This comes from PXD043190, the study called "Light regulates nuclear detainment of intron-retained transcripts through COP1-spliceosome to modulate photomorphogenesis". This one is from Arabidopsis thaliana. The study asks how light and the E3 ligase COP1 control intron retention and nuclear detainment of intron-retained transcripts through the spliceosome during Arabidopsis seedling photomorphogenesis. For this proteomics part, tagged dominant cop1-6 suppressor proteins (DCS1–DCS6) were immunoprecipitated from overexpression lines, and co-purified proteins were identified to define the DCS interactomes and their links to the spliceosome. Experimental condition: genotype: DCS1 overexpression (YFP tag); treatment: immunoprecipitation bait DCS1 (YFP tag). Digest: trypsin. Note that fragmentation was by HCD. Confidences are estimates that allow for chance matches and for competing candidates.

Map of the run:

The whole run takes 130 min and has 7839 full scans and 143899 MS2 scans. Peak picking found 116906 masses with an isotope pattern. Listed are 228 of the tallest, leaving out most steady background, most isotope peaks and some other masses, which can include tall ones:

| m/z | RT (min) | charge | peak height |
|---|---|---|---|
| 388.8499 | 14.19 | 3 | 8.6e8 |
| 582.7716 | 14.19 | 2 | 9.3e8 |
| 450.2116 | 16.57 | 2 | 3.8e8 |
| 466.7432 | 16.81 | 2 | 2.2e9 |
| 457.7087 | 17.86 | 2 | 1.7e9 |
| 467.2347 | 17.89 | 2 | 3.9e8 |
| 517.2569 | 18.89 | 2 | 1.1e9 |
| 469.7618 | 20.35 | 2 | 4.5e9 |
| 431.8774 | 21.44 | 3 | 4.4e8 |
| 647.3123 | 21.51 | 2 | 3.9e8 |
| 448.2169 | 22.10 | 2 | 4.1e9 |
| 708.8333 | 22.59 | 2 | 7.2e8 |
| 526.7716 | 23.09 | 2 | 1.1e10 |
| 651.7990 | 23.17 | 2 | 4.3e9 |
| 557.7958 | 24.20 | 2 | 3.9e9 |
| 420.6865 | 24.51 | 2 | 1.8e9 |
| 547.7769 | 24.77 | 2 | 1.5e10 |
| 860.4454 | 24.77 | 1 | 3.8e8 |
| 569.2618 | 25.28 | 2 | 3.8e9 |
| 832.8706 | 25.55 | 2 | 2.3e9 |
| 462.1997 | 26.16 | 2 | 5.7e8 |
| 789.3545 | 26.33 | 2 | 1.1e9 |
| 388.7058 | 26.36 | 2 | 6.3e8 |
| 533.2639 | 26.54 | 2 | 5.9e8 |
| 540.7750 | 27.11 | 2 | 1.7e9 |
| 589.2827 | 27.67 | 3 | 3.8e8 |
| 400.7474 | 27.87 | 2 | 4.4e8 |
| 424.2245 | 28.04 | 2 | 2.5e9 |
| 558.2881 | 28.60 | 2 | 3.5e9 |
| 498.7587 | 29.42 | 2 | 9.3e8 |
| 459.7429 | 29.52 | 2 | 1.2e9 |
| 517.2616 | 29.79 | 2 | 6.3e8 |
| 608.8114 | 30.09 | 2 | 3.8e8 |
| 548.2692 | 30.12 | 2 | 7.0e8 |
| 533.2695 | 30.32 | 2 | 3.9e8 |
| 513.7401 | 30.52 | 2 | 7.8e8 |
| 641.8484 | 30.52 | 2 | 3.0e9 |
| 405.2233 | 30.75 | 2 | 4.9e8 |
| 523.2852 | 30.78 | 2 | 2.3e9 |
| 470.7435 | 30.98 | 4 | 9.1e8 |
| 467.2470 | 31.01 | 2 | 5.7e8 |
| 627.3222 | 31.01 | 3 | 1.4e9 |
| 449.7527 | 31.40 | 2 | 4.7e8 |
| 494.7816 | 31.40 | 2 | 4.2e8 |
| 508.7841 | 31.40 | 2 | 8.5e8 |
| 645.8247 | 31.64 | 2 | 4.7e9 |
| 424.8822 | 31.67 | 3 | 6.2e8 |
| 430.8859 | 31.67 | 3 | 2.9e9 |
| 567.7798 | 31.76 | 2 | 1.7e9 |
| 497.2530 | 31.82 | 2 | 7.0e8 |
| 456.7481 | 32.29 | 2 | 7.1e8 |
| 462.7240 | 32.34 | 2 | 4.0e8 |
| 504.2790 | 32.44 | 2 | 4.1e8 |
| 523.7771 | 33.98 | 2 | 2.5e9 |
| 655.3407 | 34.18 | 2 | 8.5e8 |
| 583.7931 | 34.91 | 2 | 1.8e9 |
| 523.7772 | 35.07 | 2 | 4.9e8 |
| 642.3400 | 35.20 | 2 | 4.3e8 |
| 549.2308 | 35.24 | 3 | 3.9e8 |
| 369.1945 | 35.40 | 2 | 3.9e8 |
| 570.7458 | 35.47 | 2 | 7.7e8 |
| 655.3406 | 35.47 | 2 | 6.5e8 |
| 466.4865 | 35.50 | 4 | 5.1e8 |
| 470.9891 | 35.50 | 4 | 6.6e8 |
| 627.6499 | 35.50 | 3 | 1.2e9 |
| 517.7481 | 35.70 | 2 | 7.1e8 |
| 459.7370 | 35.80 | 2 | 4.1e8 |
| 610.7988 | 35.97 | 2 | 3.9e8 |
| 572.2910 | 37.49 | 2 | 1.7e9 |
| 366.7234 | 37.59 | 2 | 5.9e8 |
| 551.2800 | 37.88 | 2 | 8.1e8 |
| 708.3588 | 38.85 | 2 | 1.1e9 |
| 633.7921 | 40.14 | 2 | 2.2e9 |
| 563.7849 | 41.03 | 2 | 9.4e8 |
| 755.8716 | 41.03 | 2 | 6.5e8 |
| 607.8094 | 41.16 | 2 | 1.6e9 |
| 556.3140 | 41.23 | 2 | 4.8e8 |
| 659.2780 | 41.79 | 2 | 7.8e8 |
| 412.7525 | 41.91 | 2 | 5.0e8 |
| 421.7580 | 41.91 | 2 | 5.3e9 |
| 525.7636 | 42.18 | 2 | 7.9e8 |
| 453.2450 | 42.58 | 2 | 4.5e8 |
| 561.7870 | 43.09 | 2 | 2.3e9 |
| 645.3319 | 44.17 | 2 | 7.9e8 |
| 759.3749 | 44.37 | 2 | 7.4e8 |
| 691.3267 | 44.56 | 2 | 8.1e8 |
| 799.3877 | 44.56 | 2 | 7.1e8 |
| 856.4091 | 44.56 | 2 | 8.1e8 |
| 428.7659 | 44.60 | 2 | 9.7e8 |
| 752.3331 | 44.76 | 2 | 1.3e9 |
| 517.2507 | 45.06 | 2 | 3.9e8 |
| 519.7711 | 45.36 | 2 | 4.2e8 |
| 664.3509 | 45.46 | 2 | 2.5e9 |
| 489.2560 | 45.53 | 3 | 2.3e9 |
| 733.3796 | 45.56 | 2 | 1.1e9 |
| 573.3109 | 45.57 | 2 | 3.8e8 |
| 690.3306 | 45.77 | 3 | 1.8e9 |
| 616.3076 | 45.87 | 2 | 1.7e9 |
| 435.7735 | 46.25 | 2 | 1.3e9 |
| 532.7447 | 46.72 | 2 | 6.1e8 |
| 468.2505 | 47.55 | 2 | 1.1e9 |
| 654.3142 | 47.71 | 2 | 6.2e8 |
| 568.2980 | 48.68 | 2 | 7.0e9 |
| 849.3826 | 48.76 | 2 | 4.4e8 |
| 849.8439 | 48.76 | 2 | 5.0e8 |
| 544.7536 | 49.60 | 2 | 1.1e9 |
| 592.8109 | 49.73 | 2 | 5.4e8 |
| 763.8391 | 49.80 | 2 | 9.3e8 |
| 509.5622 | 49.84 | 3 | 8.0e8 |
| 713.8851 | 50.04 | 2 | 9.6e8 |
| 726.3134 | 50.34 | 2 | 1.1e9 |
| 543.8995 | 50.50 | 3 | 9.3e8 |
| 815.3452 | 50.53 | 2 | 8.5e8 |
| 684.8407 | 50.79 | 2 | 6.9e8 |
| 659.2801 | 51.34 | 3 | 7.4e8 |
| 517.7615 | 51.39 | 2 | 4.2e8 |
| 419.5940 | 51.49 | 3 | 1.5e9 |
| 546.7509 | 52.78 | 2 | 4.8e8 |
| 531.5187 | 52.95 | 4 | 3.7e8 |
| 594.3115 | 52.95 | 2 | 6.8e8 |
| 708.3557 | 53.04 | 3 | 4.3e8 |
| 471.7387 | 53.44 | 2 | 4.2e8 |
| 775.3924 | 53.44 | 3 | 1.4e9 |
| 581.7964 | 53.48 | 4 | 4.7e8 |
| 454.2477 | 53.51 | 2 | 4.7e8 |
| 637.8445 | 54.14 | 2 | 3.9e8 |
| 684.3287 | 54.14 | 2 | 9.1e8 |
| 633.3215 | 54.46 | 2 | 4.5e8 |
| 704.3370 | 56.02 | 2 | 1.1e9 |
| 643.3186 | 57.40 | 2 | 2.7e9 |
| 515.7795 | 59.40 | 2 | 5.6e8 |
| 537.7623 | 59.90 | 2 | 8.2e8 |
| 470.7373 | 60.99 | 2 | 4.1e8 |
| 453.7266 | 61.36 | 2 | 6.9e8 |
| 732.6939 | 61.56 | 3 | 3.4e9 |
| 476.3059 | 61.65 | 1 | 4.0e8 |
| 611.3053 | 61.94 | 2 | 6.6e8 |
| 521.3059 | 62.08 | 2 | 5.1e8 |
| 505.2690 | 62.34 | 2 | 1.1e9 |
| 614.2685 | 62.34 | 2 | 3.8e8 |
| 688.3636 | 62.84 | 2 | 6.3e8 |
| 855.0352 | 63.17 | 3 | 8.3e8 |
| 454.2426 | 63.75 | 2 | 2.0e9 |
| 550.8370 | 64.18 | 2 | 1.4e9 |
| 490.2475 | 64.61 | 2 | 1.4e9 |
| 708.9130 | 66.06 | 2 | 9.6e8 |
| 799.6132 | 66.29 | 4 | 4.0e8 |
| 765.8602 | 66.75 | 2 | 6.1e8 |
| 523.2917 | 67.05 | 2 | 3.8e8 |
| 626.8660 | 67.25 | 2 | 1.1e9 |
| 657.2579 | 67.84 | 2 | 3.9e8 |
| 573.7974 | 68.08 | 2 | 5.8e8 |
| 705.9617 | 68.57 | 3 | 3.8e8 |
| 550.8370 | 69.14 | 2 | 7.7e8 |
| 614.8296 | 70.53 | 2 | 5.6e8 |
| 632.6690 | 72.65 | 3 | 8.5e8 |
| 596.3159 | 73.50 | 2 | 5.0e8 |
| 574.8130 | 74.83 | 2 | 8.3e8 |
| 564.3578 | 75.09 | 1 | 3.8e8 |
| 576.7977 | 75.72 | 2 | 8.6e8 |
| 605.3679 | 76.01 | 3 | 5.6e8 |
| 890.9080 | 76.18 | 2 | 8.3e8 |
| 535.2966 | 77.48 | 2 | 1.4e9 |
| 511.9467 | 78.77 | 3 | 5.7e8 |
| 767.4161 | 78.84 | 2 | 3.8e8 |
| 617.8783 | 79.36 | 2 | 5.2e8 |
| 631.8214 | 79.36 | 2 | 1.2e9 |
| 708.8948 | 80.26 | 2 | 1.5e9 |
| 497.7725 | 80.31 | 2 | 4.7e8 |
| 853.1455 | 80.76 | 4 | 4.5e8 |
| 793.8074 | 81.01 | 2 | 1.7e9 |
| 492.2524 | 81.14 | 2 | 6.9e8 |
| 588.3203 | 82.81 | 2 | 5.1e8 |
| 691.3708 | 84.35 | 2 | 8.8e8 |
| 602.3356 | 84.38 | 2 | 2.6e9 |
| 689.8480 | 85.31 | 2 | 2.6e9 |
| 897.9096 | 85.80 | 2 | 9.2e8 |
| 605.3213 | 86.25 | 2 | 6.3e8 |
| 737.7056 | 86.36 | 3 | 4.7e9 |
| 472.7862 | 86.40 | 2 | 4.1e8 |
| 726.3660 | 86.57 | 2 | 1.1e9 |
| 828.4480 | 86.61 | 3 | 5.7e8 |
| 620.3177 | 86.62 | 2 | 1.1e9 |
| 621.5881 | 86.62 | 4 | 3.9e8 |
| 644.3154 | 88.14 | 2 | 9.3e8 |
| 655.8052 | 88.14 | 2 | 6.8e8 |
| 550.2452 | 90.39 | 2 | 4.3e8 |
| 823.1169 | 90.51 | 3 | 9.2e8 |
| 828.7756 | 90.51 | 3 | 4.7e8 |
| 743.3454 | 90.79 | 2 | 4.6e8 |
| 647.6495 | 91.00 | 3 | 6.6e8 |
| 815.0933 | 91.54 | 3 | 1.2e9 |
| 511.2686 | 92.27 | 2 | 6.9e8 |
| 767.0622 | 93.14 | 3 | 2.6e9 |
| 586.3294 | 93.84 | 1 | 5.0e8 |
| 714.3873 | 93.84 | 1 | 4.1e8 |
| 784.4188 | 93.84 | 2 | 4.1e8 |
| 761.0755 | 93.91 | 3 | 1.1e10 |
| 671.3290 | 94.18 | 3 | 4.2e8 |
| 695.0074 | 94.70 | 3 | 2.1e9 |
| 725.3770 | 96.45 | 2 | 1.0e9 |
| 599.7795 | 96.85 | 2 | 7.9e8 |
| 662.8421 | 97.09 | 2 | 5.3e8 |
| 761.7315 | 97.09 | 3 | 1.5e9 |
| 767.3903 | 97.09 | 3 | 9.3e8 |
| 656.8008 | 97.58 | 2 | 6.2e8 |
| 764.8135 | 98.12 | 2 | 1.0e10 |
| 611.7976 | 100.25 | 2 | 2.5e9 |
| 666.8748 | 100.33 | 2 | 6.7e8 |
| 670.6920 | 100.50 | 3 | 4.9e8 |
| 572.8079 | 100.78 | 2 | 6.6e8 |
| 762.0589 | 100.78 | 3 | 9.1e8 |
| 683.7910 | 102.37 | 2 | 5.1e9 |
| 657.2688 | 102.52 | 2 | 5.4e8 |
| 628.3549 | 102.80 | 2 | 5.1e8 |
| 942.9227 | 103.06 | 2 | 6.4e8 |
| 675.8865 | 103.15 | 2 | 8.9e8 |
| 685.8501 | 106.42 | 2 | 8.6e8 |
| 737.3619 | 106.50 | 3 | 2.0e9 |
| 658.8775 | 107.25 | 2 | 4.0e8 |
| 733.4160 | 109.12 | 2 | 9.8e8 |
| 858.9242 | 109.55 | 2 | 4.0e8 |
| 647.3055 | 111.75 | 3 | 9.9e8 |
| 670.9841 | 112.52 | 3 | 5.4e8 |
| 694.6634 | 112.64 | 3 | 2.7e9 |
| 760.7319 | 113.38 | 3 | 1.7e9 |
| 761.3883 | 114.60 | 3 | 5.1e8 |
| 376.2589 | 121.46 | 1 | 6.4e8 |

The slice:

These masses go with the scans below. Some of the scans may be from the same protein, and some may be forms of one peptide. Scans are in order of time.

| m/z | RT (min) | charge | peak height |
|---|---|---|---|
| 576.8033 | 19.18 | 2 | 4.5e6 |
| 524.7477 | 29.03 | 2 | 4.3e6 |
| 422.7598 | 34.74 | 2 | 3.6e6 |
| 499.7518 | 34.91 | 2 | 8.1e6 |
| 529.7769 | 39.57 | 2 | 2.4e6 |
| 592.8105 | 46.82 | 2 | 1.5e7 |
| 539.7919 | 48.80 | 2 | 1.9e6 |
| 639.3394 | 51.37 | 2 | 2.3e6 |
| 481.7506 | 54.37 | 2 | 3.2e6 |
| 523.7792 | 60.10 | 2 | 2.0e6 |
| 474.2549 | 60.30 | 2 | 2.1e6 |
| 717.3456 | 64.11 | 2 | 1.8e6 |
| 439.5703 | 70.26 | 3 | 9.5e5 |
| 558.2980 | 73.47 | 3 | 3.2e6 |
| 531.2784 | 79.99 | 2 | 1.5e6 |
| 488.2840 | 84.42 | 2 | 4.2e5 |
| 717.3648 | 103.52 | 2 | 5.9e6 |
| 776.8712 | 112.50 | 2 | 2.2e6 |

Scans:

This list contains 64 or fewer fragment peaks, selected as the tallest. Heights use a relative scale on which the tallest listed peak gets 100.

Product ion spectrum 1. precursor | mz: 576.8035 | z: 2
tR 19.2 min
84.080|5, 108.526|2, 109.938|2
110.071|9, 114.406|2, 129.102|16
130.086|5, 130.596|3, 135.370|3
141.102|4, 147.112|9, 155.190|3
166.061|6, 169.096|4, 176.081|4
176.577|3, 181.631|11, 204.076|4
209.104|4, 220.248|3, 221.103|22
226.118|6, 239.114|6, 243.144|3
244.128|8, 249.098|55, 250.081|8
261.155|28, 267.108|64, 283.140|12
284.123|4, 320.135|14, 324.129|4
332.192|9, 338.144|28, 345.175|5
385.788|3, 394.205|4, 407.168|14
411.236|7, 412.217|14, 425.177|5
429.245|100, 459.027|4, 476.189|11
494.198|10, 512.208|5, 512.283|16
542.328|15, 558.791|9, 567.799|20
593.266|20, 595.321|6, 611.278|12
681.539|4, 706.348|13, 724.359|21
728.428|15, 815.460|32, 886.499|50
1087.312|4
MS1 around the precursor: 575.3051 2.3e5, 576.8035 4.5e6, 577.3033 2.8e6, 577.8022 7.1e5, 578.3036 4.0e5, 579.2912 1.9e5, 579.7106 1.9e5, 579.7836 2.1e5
Fragment ions: 147.112 is y1 +K; 261.155 is y2 +N; 332.192 is y3 +A; 429.245 is y4 +P; 542.328 is y5 +L; 728.428 is y7 +SV; 815.460 is y8 +S; 886.499 is y9 +A; 512.283 is y10(2+) +H; 267.108 is b2 +EH; 338.144 is b3 +A; 425.177 is b4 +S; 512.208 is b5 +S; 611.278 is b6 +V; 724.359 is b7 +L; 129.102 is y1-H2O; 130.086 is y1-NH3; 243.144 is y2-H2O; 244.128 is y2-NH3; 411.236 is y4-H2O; 412.217 is y4-NH3; 249.098 is b2-H2O; 320.135 is b3-H2O; 407.168 is b4-H2O; 494.198 is b5-H2O; 593.266 is b6-H2O; 706.348 is b7-H2O; 239.114 is a2; 567.799 is precursor-H2O(2+); 141.102 is int PA-CO; 169.096 is int PA; 209.104 is int HA; 283.140 is int PAN; 345.175 is int ASSV; 84.080 is imm(K-NH3); 110.071 is imm(H)
ID: EHASSVLPANK
Reliability: confident, 99%
Source protein: Uracil phosphoribosyltransferase, chloroplastic (UPP, Q9M336)

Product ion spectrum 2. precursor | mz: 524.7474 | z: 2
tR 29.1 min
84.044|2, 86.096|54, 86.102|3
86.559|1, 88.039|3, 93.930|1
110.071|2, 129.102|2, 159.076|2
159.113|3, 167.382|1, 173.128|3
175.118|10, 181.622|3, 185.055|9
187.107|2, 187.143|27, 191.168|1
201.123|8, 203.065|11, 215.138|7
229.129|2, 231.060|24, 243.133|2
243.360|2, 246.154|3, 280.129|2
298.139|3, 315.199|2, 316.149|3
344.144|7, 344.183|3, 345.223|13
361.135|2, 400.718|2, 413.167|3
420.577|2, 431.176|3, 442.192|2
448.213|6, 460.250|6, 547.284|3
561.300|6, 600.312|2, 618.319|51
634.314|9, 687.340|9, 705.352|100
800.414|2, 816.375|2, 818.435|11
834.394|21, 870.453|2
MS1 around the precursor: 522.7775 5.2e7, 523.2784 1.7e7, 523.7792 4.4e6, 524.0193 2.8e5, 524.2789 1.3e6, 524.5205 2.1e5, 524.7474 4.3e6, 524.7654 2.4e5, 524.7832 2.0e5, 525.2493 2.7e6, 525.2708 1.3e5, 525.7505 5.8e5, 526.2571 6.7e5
Fragment ions: 175.118 is y1 +R; 246.154 is y2 +A; 345.223 is y3 +V; 460.250 is y4 +D; 561.300 is y5 +T; 618.319 is y6 +G; 705.352 is y7 +S; 818.435 is y8 +L; 231.060 is b2 +DD; 344.144 is b3 +L; 431.176 is b4 +S; 229.129 is y2-NH3; 600.312 is y6-H2O; 687.340 is y7-H2O; 400.718 is y8-H2O(2+); 413.167 is b4-H2O; 88.039 is a1; 203.065 is a2; 316.149 is a3; 159.076 is int GT; 173.128 is int LS-CO; 201.123 is int LS; 361.135 is int SGTD; 86.096 is imm(L/I)
ID: DDLSGTDVAR
Reliability: confident, 99%
Source protein: Bifunctional aspartokinase/homoserine dehydrogenase 1, chloroplastic (AKHSDH1, Q9SA18) (or a close relative)

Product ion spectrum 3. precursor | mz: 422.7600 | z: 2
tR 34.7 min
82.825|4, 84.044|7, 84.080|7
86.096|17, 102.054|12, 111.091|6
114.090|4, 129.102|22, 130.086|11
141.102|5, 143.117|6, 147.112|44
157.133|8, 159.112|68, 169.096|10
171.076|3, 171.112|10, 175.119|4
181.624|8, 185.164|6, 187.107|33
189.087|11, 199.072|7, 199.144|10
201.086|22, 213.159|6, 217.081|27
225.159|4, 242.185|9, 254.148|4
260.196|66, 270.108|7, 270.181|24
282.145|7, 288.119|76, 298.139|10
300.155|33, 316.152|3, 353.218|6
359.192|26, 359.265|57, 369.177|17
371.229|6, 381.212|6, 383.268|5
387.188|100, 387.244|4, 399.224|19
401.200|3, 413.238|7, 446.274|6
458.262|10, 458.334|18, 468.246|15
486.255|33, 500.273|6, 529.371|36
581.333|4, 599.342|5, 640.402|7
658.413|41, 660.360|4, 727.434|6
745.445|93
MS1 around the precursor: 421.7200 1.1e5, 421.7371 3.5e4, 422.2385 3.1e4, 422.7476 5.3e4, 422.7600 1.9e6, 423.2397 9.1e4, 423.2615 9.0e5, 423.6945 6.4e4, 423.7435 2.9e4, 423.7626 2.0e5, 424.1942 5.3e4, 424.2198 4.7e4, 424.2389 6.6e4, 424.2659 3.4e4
Fragment ions: 147.112 is y1 +K; 260.196 is y2 +L; 359.265 is y3 +V; 458.334 is y4 +V; 529.371 is y5 +A; 658.413 is y6 +E; 745.445 is y7 +S; 187.107 is b2 +VS; 316.152 is b3 +E; 387.188 is b4 +A; 486.255 is b5 +V; 129.102 is y1-H2O; 130.086 is y1-NH3; 242.185 is y2-H2O; 640.402 is y6-H2O; 727.434 is y7-H2O; 169.096 is b2-H2O; 298.139 is b3-H2O; 369.177 is b4-H2O; 468.246 is b5-H2O; 159.112 is a2; 359.192 is a4; 458.262 is a5; 143.117 is int AV-CO; 171.112 is int AV; 185.164 is int VL-CO; 189.087 is int SE-CO; 199.072 is int SE-H2O; 199.144 is int VV; 201.086 is int EA; 213.159 is int VL; 217.081 is int SE; 270.108 is int SEA-H2O; 270.181 is int AVV; 282.145 is int EAV-H2O; 288.119 is int SEA; 300.155 is int EAV; 383.268 is int AVVL; 399.224 is int EAVV; 84.044 is imm(E-H2O); 84.080 is imm(K-NH3); 86.096 is imm(L/I); 102.054 is imm(E)
ID: VSEAVVLK
Reliability: confident, 99%
Source protein: Bifunctional aspartokinase/homoserine dehydrogenase 1, chloroplastic (AKHSDH1, Q9SA18)

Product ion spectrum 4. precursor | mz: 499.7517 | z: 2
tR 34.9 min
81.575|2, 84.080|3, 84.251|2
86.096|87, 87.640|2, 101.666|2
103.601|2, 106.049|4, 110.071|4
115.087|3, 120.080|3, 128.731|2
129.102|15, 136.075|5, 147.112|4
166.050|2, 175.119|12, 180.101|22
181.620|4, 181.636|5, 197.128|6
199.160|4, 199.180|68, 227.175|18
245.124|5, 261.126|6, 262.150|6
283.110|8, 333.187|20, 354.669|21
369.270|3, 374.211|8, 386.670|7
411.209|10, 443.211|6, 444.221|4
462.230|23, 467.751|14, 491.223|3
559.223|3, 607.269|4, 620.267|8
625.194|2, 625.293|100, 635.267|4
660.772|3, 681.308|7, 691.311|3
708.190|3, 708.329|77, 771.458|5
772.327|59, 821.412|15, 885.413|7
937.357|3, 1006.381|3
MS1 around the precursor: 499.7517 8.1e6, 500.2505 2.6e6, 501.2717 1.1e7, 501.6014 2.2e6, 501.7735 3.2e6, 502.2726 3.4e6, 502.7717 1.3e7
Fragment ions: 175.119 is y1 +R; 262.150 is y2 +S; 333.187 is y3 +A; 462.230 is y4 +E; 625.293 is y5 +Y; 772.327 is y6 +M[Oxidation]; 386.670 is y6(2+); 885.413 is y7 +L; 443.211 is y7(2+); 227.175 is b2 +LL; 374.211 is b3 +M[Oxidation]; 245.124 is y2-NH3; 444.221 is y4-H2O; 708.329 is y6-CH4SO; 354.669 is y6-CH4SO(2+); 821.412 is y7-CH4SO; 411.209 is y7-CH4SO(2+); 199.180 is a2; 467.751 is precursor-CH4SO(2+); 261.126 is int LM[Oxidation]; 86.096 is imm(L/I); 136.075 is imm(Y)
ID: LLM[Oxidation]YEASR
Reliability: confident, 99%
Source protein: Uracil phosphoribosyltransferase, chloroplastic (UPP, Q9M336)

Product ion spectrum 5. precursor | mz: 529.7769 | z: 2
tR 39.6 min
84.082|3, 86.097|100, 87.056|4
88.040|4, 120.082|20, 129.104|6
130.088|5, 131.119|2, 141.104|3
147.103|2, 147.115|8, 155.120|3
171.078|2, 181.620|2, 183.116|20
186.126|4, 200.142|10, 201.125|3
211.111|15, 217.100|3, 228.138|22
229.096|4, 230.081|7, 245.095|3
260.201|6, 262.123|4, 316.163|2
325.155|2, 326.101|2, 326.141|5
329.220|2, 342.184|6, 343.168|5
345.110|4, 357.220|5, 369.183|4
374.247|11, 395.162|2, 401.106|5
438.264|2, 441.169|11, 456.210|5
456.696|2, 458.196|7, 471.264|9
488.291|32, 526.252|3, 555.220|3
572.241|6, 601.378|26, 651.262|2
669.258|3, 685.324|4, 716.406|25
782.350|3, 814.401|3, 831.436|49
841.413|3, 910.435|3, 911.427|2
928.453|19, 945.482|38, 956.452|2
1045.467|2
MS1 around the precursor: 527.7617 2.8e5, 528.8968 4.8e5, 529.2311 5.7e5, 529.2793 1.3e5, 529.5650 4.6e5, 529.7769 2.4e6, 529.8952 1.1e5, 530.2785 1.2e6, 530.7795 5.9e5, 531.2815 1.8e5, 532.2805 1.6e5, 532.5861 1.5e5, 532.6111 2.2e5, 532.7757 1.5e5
Fragment ions: 147.115 is y1 +K; 260.201 is y2 +L; 374.247 is y3 +N; 488.291 is y4 +N; 601.378 is y5 +I; 716.406 is y6 +D; 831.436 is y7 +D; 945.482 is y8 +N; 228.138 is b2 +LN; 343.168 is b3 +D; 458.196 is b4 +D; 685.324 is b6 +IN; 129.104 is y1-H2O; 130.088 is y1-NH3; 357.220 is y3-NH3; 471.264 is y4-NH3; 814.401 is y7-NH3; 928.453 is y8-NH3; 211.111 is b2-NH3; 325.155 is b3-H2O; 326.141 is b3-NH3; 441.169 is b4-NH3; 782.350 is b7-NH3; 200.142 is a2; 229.096 is int NN; 230.081 is int ND; 342.184 is int INN; 345.110 is int NDD; 84.082 is imm(K-NH3); 86.097 is imm(L/I); 87.056 is imm(N); 88.040 is imm(D)
ID: LNDDINNLK
Reliability: confident, 99%
Source protein: Bifunctional aspartokinase/homoserine dehydrogenase 1, chloroplastic (AKHSDH1, Q9SA18)

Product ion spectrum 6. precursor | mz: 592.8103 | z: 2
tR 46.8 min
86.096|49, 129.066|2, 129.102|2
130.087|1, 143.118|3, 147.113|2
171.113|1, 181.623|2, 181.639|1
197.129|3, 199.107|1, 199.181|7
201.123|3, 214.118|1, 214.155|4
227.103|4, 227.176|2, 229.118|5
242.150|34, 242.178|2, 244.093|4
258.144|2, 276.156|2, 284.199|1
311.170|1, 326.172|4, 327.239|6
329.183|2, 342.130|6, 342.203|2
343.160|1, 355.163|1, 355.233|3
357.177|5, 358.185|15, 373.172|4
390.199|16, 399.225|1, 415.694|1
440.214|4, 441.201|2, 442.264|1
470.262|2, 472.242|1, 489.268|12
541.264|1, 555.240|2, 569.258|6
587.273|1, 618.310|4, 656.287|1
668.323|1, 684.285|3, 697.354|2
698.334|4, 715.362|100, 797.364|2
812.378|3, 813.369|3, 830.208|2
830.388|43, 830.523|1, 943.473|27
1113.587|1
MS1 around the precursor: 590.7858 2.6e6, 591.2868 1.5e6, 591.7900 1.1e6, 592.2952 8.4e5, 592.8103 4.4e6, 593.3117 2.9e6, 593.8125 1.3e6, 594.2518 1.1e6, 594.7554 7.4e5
Fragment ions: 147.113 is y1 +K; 276.156 is y2 +E; 390.199 is y3 +N; 489.268 is y4 +V; 618.310 is y5 +E; 715.362 is y6 +P; 358.185 is y6(2+); 830.388 is y7 +D; 415.694 is y7(2+); 943.473 is y8 +I; 472.242 is y8(2+); 1113.587 is y10 +GI; 129.066 is b2 +AG; 242.150 is b3 +I; 355.233 is b4 +I; 470.262 is b5 +D; 129.102 is y1-H2O; 130.087 is y1-NH3; 258.144 is y2-H2O; 373.172 is y3-NH3; 697.354 is y6-H2O; 698.334 is y6-NH3; 812.378 is y7-H2O; 813.369 is y7-NH3; 214.155 is a3; 327.239 is a4; 442.264 is a5; 143.118 is int GI-CO; 171.113 is int GI; 199.107 is int PE-CO; 199.181 is int II-CO; 201.123 is int ID-CO; 214.118 is int VN; 227.103 is int PE; 227.176 is int II; 229.118 is int ID; 244.093 is int NE; 284.199 is int GII; 326.172 is int IDP; 342.130 is int DPE; 342.203 is int IID; 343.160 is int EVN; 399.225 is int GIID; 440.214 is int PEVN; 441.201 is int DPEV; 569.258 is int PEVNE; 86.096 is imm(L/I)
ID: AGIIDPEVNEK
Reliability: confident, 99%
Source protein: Uracil phosphoribosyltransferase, chloroplastic (UPP, Q9M336)

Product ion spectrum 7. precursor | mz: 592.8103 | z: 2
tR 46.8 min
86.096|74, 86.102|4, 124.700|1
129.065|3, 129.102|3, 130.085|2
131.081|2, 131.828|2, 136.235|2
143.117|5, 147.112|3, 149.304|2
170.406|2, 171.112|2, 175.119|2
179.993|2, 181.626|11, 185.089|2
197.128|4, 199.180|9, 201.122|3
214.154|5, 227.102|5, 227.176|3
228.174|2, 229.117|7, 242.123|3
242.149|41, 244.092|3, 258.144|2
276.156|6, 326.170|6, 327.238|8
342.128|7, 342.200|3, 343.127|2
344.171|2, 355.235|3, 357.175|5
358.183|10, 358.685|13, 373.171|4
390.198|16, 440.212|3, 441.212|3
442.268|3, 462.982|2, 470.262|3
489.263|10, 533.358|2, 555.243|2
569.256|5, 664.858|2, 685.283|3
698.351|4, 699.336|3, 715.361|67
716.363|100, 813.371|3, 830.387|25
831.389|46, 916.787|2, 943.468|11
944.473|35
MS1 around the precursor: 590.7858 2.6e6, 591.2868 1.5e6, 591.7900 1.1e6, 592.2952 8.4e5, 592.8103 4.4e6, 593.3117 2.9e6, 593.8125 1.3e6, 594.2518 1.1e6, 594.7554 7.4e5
Same precursor as scan 6 and at about the same time. Shared peaks include that scan's y1, y2, y3, y4, y6, y6(2+), y7 and y8.
Fragment ions: 147.112 is y1 +K; 276.156 is y2 +E; 390.198 is y3 +N; 489.263 is y4 +V; 715.361 is y6 +PE; 358.183 is y6(2+); 830.387 is y7 +D; 943.468 is y8 +I; 129.065 is b2 +AG; 242.149 is b3 +I; 355.235 is b4 +I; 470.262 is b5 +D; 129.102 is y1-H2O; 130.085 is y1-NH3; 258.144 is y2-H2O; 373.171 is y3-NH3; 813.371 is y7-NH3; 214.154 is a3; 327.238 is a4; 442.268 is a5; 143.117 is int GI-CO; 171.112 is int GI; 199.180 is int II-CO; 201.122 is int ID-CO; 227.102 is int PE; 227.176 is int II; 229.117 is int ID; 244.092 is int NE; 326.170 is int IDP; 342.128 is int DPE; 342.200 is int IID; 440.212 is int PEVN; 569.256 is int PEVNE; 86.096 is imm(L/I)
ID: AGIIDPEVNEK
Reliability: confident, 99%
Source protein: Uracil phosphoribosyltransferase, chloroplastic (UPP, Q9M336)

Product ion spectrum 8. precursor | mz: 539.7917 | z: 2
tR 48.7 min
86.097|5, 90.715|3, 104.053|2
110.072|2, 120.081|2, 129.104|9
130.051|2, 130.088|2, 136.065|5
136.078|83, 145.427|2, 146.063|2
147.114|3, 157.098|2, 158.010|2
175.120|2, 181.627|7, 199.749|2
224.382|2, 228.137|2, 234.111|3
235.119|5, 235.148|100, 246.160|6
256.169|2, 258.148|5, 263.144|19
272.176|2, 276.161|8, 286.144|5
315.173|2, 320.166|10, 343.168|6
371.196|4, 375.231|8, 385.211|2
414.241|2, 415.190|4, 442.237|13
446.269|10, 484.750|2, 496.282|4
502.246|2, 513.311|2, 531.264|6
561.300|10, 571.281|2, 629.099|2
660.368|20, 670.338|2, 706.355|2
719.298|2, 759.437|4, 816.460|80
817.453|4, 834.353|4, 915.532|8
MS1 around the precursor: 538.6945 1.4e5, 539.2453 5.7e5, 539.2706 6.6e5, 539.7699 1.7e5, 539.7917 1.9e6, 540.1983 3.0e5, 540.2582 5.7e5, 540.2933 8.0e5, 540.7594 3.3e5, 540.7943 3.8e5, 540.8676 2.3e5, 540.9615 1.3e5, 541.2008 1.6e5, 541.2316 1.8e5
Fragment ions: 147.114 is y1 +K; 276.161 is y2 +E; 375.231 is y3 +V; 446.269 is y4 +A; 561.300 is y5 +D; 660.368 is y6 +V; 759.437 is y7 +V; 816.460 is y8 +G; 915.532 is y9 +V; 263.144 is b2 +YV; 320.166 is b3 +G; 129.104 is y1-H2O; 130.088 is y1-NH3; 258.148 is y2-H2O; 235.148 is a2; 157.098 is int VG; 256.169 is int VGV; 286.144 is int VDA; 371.196 is int GVVD; 415.190 is int DAVE; 136.078 is imm(Y)
ID: YVGVVDAVEK
Reliability: confident, 99%
Source protein: Bifunctional aspartokinase/homoserine dehydrogenase 1, chloroplastic (AKHSDH1, Q9SA18)

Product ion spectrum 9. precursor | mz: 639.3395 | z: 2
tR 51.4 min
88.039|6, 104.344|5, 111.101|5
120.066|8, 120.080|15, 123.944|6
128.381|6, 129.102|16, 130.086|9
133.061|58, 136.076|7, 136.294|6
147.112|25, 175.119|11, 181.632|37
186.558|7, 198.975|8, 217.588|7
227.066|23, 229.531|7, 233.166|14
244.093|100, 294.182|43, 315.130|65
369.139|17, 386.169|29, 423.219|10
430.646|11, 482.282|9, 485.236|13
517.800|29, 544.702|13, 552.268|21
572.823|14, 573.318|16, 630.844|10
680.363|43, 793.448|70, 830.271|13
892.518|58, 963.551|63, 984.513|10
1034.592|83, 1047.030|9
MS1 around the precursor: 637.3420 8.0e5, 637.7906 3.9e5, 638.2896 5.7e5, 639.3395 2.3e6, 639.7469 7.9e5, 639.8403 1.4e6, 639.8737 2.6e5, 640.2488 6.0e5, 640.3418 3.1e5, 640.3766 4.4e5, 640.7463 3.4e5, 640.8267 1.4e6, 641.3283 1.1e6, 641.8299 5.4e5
Fragment ions: 147.112 is y1 +K; 294.182 is y2 +F; 552.268 is y4 +EE; 680.363 is y5 +K; 793.448 is y6 +L; 892.518 is y7 +V; 963.551 is y8 +A; 482.282 is y8(2+); 1034.592 is y9 +A; 517.800 is y9(2+); 244.093 is b2 +DQ; 315.130 is b3 +A; 386.169 is b4 +A; 485.236 is b5 +V; 984.513 is b9; 129.102 is y1-H2O; 130.086 is y1-NH3; 572.823 is y10-H2O(2+); 573.318 is y10-NH3(2+); 227.066 is b2-NH3; 369.139 is b4-NH3; 88.039 is a1; 120.080 is imm(F)
ID: DQAAVLKEEFK
Reliability: confident, 99%
Source protein: Bifunctional aspartokinase/homoserine dehydrogenase 1, chloroplastic (AKHSDH1, Q9SA18)

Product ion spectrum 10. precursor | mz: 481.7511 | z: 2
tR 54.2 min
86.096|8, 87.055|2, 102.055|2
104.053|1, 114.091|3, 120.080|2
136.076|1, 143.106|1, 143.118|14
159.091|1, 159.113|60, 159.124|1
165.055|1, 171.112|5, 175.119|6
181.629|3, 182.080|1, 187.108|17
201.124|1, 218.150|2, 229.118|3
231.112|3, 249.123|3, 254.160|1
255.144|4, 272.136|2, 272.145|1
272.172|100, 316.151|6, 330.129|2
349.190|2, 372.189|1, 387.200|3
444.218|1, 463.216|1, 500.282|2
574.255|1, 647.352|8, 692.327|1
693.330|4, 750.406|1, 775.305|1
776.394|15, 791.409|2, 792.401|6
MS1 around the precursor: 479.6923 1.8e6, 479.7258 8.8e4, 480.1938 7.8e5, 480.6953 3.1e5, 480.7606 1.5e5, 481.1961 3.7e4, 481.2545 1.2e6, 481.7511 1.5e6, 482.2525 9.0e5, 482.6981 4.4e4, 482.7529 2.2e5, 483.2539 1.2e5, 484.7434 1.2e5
Fragment ions: 175.119 is y1 +R; 272.172 is y2 +P; 387.200 is y3 +D; 500.282 is y4 +I; 647.352 is y5 +F; 776.394 is y6 +E; 187.108 is b2 +SV; 316.151 is b3 +E; 463.216 is b4 +F; 254.160 is y2-H2O; 255.144 is y2-NH3; 159.113 is a2; 201.124 is int VE-CO; 229.118 is int VE; 86.096 is imm(L/I); 102.055 is imm(E); 120.080 is imm(F)
ID: SVEFIDPR
Reliability: confident, 99%
Source protein: Uracil phosphoribosyltransferase, chloroplastic (UPP, Q9M336)

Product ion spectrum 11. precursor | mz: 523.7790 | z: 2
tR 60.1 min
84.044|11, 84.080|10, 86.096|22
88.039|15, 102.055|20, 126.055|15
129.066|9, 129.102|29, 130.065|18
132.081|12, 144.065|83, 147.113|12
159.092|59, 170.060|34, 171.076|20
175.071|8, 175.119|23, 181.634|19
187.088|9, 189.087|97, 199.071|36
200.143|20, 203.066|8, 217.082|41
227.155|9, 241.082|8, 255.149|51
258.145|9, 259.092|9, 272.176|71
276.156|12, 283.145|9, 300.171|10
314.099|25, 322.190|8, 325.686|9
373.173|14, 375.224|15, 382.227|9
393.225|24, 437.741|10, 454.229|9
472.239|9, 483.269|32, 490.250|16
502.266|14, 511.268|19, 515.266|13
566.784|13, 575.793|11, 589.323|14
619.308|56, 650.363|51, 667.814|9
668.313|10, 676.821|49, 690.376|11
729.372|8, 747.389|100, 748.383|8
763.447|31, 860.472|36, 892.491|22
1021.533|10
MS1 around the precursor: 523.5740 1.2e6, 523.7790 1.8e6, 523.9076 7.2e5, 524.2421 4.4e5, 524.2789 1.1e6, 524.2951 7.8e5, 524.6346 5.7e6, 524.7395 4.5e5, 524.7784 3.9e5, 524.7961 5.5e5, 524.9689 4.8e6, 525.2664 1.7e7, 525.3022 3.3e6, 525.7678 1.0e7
Fragment ions: 147.113 is y1 +K; 276.156 is y2 +E; 375.224 is y3 +V; 490.250 is y4 +D; 589.323 is y5 +V; 747.389 is y7 +GT; 860.472 is y8 +L; 300.171 is b2 +WL; 129.102 is y1-H2O; 258.145 is y2-H2O; 472.239 is y4-H2O; 729.372 is y7-H2O; 272.176 is a2; 515.266 is precursor-NH3(2+); 373.173 is int GTVD; 84.044 is imm(E-H2O); 84.080 is imm(K-NH3); 86.096 is imm(L/I); 88.039 is imm(D); 102.055 is imm(E); 159.092 is imm(W)
ID: WLGTVDVEK
Reliability: confident, 99%
Source protein: Indole-3-acetic acid-amido synthetase GH3.10 (GH3.10, Q9ZNS2)
Probable co-eluting peptide: DTDSEEELKEAFR (3+, m/z 523.57): 175.119 is y1; 217.082 is b2; 322.190 is y2; 393.225 is y3; 650.363 is y5; 763.447 is y6; 892.491 is y7; 1021.533 is y8

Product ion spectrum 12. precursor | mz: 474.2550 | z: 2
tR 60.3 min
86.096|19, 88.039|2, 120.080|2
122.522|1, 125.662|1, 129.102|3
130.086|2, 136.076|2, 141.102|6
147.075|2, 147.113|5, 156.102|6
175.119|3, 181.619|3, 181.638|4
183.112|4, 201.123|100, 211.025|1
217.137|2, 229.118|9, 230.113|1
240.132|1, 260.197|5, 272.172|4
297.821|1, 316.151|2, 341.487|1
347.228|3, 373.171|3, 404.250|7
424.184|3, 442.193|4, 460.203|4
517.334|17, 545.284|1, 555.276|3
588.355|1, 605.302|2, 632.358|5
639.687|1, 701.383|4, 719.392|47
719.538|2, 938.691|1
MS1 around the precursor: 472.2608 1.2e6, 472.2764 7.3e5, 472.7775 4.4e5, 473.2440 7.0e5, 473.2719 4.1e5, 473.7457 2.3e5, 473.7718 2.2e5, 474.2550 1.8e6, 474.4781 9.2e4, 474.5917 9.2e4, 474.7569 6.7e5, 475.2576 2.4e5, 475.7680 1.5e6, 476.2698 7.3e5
Fragment ions: 147.113 is y1 +K; 260.197 is y2 +L; 347.228 is y3 +S; 404.250 is y4 +G; 517.334 is y5 +L; 632.358 is y6 +D; 719.392 is y7 +S; 229.118 is b2 +DI; 316.151 is b3 +S; 129.102 is y1-H2O; 130.086 is y1-NH3; 701.383 is y7-H2O; 88.039 is a1; 201.123 is a2; 373.171 is int SDLG; 86.096 is imm(L/I)
ID: DISDLGSLK
Reliability: confident, 99%
Source protein: Tagatose-6-phosphate ketose/aldose isomerase, putative (Mog1/PsbP/DUF1795-like photosystem II reaction center PsbP family protein) (At5g27390, A0A1P8BEU1)

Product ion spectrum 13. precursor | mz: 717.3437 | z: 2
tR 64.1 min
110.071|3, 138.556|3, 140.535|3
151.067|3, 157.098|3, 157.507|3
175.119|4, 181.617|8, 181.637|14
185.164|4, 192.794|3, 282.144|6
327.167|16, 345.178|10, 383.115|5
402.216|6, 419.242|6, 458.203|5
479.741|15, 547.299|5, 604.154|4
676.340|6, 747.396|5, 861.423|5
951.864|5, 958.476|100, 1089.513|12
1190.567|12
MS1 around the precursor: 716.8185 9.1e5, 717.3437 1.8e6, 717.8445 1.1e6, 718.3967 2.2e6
Fragment ions: 175.119 is y1 +R; 419.242 is y3 +PF; 547.299 is y4 +Q; 676.340 is y5 +E; 861.423 is y7 +NA; 958.476 is y8 +P; 479.741 is y8(2+); 1089.513 is y9 +M; 1190.567 is y10 +T; 345.178 is b4; 402.216 is y3-NH3; 327.167 is b4-H2O; 458.203 is b5-H2O; 157.098 is int GV
ID: SGVTMPNAEQPFR
Reliability: confident, 99%
Source protein: Polyadenylate-binding protein RBP47A (RBP47A, F4I3B3)

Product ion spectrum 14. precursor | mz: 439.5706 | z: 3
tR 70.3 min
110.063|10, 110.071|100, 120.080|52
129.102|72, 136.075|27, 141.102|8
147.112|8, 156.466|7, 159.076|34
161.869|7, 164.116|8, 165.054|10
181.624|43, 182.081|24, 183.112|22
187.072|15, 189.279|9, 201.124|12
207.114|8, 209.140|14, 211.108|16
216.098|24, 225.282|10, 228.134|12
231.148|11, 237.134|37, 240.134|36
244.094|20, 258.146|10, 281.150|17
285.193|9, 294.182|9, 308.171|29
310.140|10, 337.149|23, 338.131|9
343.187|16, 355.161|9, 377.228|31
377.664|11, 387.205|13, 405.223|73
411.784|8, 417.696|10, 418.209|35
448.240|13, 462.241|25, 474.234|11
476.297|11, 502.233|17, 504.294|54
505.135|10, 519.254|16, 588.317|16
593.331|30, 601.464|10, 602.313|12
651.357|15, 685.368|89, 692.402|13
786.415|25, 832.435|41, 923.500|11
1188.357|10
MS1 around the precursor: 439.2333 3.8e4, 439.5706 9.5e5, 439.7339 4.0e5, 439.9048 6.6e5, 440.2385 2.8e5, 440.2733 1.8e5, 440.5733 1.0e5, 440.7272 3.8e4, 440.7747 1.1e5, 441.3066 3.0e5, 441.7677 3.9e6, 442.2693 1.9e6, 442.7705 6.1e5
Fragment ions: 182.081 is y1 +Y; 281.150 is y2 +V; 418.209 is y3 +H; 588.317 is y5 +GL; 685.368 is y6 +P; 343.187 is y6(2+); 832.435 is y7 +F; 602.313 is y10(2+) +NEK; 228.134 is b2 +LN; 786.415 is b7; 211.108 is b2-NH3; 308.171 is int GLH; 405.223 is int PGLH; 504.294 is int PGLHV; 519.254 is int NEKF; 110.071 is imm(H); 120.080 is imm(F); 136.075 is imm(Y)
ID: LNEKFPGLHVY
Reliability: confident, 99%
Source protein: Uracil phosphoribosyltransferase, chloroplastic (UPP, Q9M336)

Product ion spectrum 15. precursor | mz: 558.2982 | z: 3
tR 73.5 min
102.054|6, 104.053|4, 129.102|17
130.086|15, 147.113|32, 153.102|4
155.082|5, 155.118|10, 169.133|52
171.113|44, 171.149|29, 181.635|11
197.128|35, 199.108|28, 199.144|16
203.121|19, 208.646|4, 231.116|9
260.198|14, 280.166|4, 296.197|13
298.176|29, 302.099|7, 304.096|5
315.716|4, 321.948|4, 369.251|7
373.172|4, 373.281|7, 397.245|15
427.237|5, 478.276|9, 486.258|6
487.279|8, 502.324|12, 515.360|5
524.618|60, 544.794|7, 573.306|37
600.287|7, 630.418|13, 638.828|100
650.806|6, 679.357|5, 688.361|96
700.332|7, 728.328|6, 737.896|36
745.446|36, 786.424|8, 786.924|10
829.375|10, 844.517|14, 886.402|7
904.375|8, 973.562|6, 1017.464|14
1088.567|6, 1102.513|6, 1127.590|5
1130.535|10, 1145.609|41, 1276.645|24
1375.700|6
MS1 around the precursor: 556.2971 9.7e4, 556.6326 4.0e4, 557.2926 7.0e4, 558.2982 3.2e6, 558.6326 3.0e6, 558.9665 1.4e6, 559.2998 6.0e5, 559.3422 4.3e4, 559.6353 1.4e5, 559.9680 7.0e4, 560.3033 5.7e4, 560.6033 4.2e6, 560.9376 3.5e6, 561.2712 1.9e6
Fragment ions: 147.113 is y1 +K; 260.198 is y2 +L; 373.281 is y3 +I; 502.324 is y4 +E; 630.418 is y5 +K; 315.716 is y5(2+); 745.446 is y6 +D; 844.517 is y7 +V; 973.562 is y8 +E; 487.279 is y8(2+); 544.794 is y9(2+) +D; 1145.609 is y10 +G; 573.306 is y10(2+); 1276.645 is y11 +M; 638.828 is y11(2+); 1375.700 is y12 +V; 688.361 is y12(2+); 737.896 is y13(2+) +V; 786.424 is y14(2+) +P; 524.618 is y14(3+); 199.108 is b2 +TP; 298.176 is b3 +V; 397.245 is b4 +V; 700.332 is b7 +MGD; 829.375 is b8 +E; 650.806 is b12(2+); 129.102 is y1-H2O; 130.086 is y1-NH3; 478.276 is y8-H2O(2+); 1127.590 is y10-H2O; 679.357 is y12-H2O(2+); 280.166 is b3-H2O; 171.113 is a2; 369.251 is a4; 169.133 is int PV-CO; 171.149 is int VV-CO; 197.128 is int PV; 199.144 is int VV; 203.121 is int VM-CO; 231.116 is int VM; 296.197 is int PVV; 302.099 is int GDE; 304.096 is int MGD; 373.172 is int DKE; 427.237 is int PVVM; 486.258 is int DKEI; 102.054 is imm(E); 104.053 is imm(M); 786.924 is y14(2+)+i
ID: TPVVMGDEVDKEILK
Reliability: confident, 99%
Source protein: T-complex protein 1 subunit zeta 2 (CCT6B, Q8L7N0)

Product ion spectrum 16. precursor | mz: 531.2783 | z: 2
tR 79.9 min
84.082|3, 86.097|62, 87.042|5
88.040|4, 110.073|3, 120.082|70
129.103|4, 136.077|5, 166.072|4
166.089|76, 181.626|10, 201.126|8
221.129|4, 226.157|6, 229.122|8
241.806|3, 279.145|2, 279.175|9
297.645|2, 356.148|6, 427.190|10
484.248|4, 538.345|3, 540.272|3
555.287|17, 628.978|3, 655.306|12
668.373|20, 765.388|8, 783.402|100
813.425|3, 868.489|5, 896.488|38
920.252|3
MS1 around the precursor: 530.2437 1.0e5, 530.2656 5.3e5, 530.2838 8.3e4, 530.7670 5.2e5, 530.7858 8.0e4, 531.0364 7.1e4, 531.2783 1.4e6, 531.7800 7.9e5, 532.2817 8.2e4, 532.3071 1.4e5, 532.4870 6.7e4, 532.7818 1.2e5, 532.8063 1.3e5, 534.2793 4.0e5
Fragment ions: 166.089 is y1 +F; 279.175 is y2 +L; 226.157 is b2 +KP; 484.248 is b4 +EE; 555.287 is b5 +A; 668.373 is b6 +I; 783.402 is b7 +D; 896.488 is b8 +L; 765.388 is b7-H2O; 868.489 is a8; 201.126 is int ID-CO; 229.122 is int ID; 356.148 is int PEE; 427.190 is int PEEA; 540.272 is int PEEAI; 655.306 is int PEEAID; 84.082 is imm(K-NH3); 86.097 is imm(L/I); 88.040 is imm(D); 120.082 is imm(F)
ID: KPEEAIDLF
Reliability: confident, 99%
Source protein: T-complex protein 1 subunit zeta 2 (CCT6B, Q8L7N0)

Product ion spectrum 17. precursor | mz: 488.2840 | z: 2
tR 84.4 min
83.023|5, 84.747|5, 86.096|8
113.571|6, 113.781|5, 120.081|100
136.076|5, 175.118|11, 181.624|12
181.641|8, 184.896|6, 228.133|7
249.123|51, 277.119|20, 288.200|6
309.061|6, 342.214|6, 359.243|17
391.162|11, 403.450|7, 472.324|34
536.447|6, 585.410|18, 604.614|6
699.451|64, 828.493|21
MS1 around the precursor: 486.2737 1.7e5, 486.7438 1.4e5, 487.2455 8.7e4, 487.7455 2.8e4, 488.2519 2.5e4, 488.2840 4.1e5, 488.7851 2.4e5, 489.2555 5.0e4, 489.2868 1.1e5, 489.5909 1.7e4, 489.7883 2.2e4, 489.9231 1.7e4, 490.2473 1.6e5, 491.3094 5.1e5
Fragment ions: 175.118 is y1 +R; 288.200 is y2 +L; 359.243 is y3 +A; 472.324 is y4 +L; 585.410 is y5 +L; 699.451 is y6 +N; 828.493 is y7 +E; 277.119 is b2 +FE; 391.162 is b3 +N; 342.214 is y3-NH3; 249.123 is a2; 228.133 is int NL; 86.096 is imm(L/I); 120.081 is imm(F)
ID: FENLLALR
Reliability: confident, 99%
Source protein: Calmodulin-binding transcription activator 2 (CAMTA2, Q6NPP4)

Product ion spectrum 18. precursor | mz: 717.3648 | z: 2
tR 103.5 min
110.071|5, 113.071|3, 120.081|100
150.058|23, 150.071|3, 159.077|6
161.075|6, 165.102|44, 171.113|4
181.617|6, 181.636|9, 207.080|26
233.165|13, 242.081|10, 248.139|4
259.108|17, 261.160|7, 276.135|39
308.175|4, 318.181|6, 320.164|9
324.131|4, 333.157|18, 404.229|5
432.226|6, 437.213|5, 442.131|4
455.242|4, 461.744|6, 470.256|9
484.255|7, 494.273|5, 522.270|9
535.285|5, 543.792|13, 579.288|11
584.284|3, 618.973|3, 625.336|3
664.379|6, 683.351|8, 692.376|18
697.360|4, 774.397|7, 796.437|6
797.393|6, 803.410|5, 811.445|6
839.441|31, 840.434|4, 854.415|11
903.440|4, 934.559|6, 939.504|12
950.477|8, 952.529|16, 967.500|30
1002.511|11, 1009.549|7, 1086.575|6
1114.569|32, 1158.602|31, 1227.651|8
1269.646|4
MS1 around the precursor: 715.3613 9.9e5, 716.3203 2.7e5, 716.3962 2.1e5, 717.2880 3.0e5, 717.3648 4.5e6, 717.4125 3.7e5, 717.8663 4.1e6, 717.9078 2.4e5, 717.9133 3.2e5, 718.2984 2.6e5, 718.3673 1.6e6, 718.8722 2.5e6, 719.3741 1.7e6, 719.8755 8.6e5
Fragment ions: no ion series assigned
ID: none found

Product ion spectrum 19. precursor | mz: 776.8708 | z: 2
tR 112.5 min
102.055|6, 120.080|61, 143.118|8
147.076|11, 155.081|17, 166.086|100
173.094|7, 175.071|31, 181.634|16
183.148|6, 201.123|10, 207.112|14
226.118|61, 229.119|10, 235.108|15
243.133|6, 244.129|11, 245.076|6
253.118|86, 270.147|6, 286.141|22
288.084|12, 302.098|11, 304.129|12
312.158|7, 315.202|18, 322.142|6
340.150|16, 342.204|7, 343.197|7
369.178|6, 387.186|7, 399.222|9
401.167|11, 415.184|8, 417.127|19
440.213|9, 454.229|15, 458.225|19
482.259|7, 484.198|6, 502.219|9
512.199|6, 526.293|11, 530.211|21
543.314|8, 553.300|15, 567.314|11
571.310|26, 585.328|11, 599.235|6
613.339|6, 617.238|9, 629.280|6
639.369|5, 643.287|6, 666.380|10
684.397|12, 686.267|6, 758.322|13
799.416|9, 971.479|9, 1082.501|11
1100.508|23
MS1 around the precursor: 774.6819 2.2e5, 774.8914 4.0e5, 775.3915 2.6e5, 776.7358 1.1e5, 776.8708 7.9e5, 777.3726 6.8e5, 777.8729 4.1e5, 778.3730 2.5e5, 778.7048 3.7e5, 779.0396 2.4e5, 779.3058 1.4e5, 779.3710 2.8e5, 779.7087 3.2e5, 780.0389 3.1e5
Fragment ions: 166.086 is y1 +F; 253.118 is y2 +S; 340.150 is y3 +S; 173.094 is b2 +AT; 244.129 is b3 +A; 343.197 is b4 +V; 458.225 is b5 +D; 571.310 is b6 +L; 684.397 is b7 +L; 799.416 is b8 +D; 971.479 is b10 +GD; 1100.508 is b11 +E; 235.108 is y2-H2O; 322.142 is y3-H2O; 155.081 is b2-H2O; 226.118 is b3-H2O; 440.213 is b5-H2O; 553.300 is b6-H2O; 666.380 is b7-H2O; 1082.501 is b11-H2O; 315.202 is a4; 543.314 is a6; 147.076 is int SS-CO; 175.071 is int SS; 201.123 is int LS; 229.119 is int DL; 243.133 is int EL; 245.076 is int DE; 286.141 is int AVD; 288.084 is int DGD; 302.098 is int GDE; 342.204 is int DLL; 387.186 is int TAVD; 399.222 is int AVDL; 401.167 is int LDGD; 415.184 is int GDEL; 417.127 is int DGDE; 102.055 is imm(E); 120.080 is imm(F)
ID: ATAVDLLDGDELSSF
Reliability: confident, 99%
Source protein: Bifunctional aspartokinase/homoserine dehydrogenase 1, chloroplastic (AKHSDH1, Q9SA18)

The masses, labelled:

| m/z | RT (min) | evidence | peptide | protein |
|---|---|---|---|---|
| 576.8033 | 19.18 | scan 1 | EHASSVLPANK | UPP |
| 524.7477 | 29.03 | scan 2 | DDLSGTDVAR | AKHSDH1 (or a close relative) |
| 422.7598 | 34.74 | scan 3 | VSEAVVLK | AKHSDH1 |
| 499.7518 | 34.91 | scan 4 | LLM[Oxidation]YEASR | UPP |
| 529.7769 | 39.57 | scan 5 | LNDDINNLK | AKHSDH1 |
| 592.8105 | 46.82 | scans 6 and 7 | AGIIDPEVNEK | UPP |
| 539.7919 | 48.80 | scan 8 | YVGVVDAVEK | AKHSDH1 |
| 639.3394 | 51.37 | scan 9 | DQAAVLKEEFK | AKHSDH1 |
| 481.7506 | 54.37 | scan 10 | SVEFIDPR | UPP |
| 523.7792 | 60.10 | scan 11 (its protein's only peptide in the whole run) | WLGTVDVEK | GH3.10 (rests on one peptide) |
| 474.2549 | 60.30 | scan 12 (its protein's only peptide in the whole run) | DISDLGSLK | Tagatose-6-phosphate ketose/aldose isomerase, putative (Mog1/PsbP/DUF1795-like photosystem II reaction center PsbP family protein) (A0A1P8BEU1) (rests on one peptide) |
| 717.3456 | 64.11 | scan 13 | SGVTMPNAEQPFR | RBP47A |
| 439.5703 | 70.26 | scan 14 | LNEKFPGLHVY | UPP |
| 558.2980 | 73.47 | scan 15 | TPVVMGDEVDKEILK | CCT6B |
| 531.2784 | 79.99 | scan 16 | KPEEAIDLF | CCT6B |
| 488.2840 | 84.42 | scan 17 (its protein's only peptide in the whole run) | FENLLALR | CAMTA2 (rests on one peptide) |
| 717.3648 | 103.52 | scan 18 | unlabelled | - |
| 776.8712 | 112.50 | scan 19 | ATAVDLLDGDELSSF | AKHSDH1 |

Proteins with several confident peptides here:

- Scans 1, 4, 6, 7, 10 and 14: 5 peptides of Uracil phosphoribosyltransferase, chloroplastic (UPP, Q9M336). These scans cover residues 116-123, 141-148, 165-175 and 252-273 of its 296 residues.
- Scans 2, 3, 5, 8, 9 and 19: 6 peptides of Bifunctional aspartokinase/homoserine dehydrogenase 1, chloroplastic (AKHSDH1, Q9SA18). These scans cover residues 156-170, 174-182, 322-329, 573-583, 761-770 and 834-843 of its 911 residues. 1 of the peptides could also come from a close relative.
- Scans 15 and 16: 2 peptides of T-complex protein 1 subunit zeta 2 (CCT6B, Q8L7N0). These scans cover residues 138-152 and 184-192 of its 535 residues.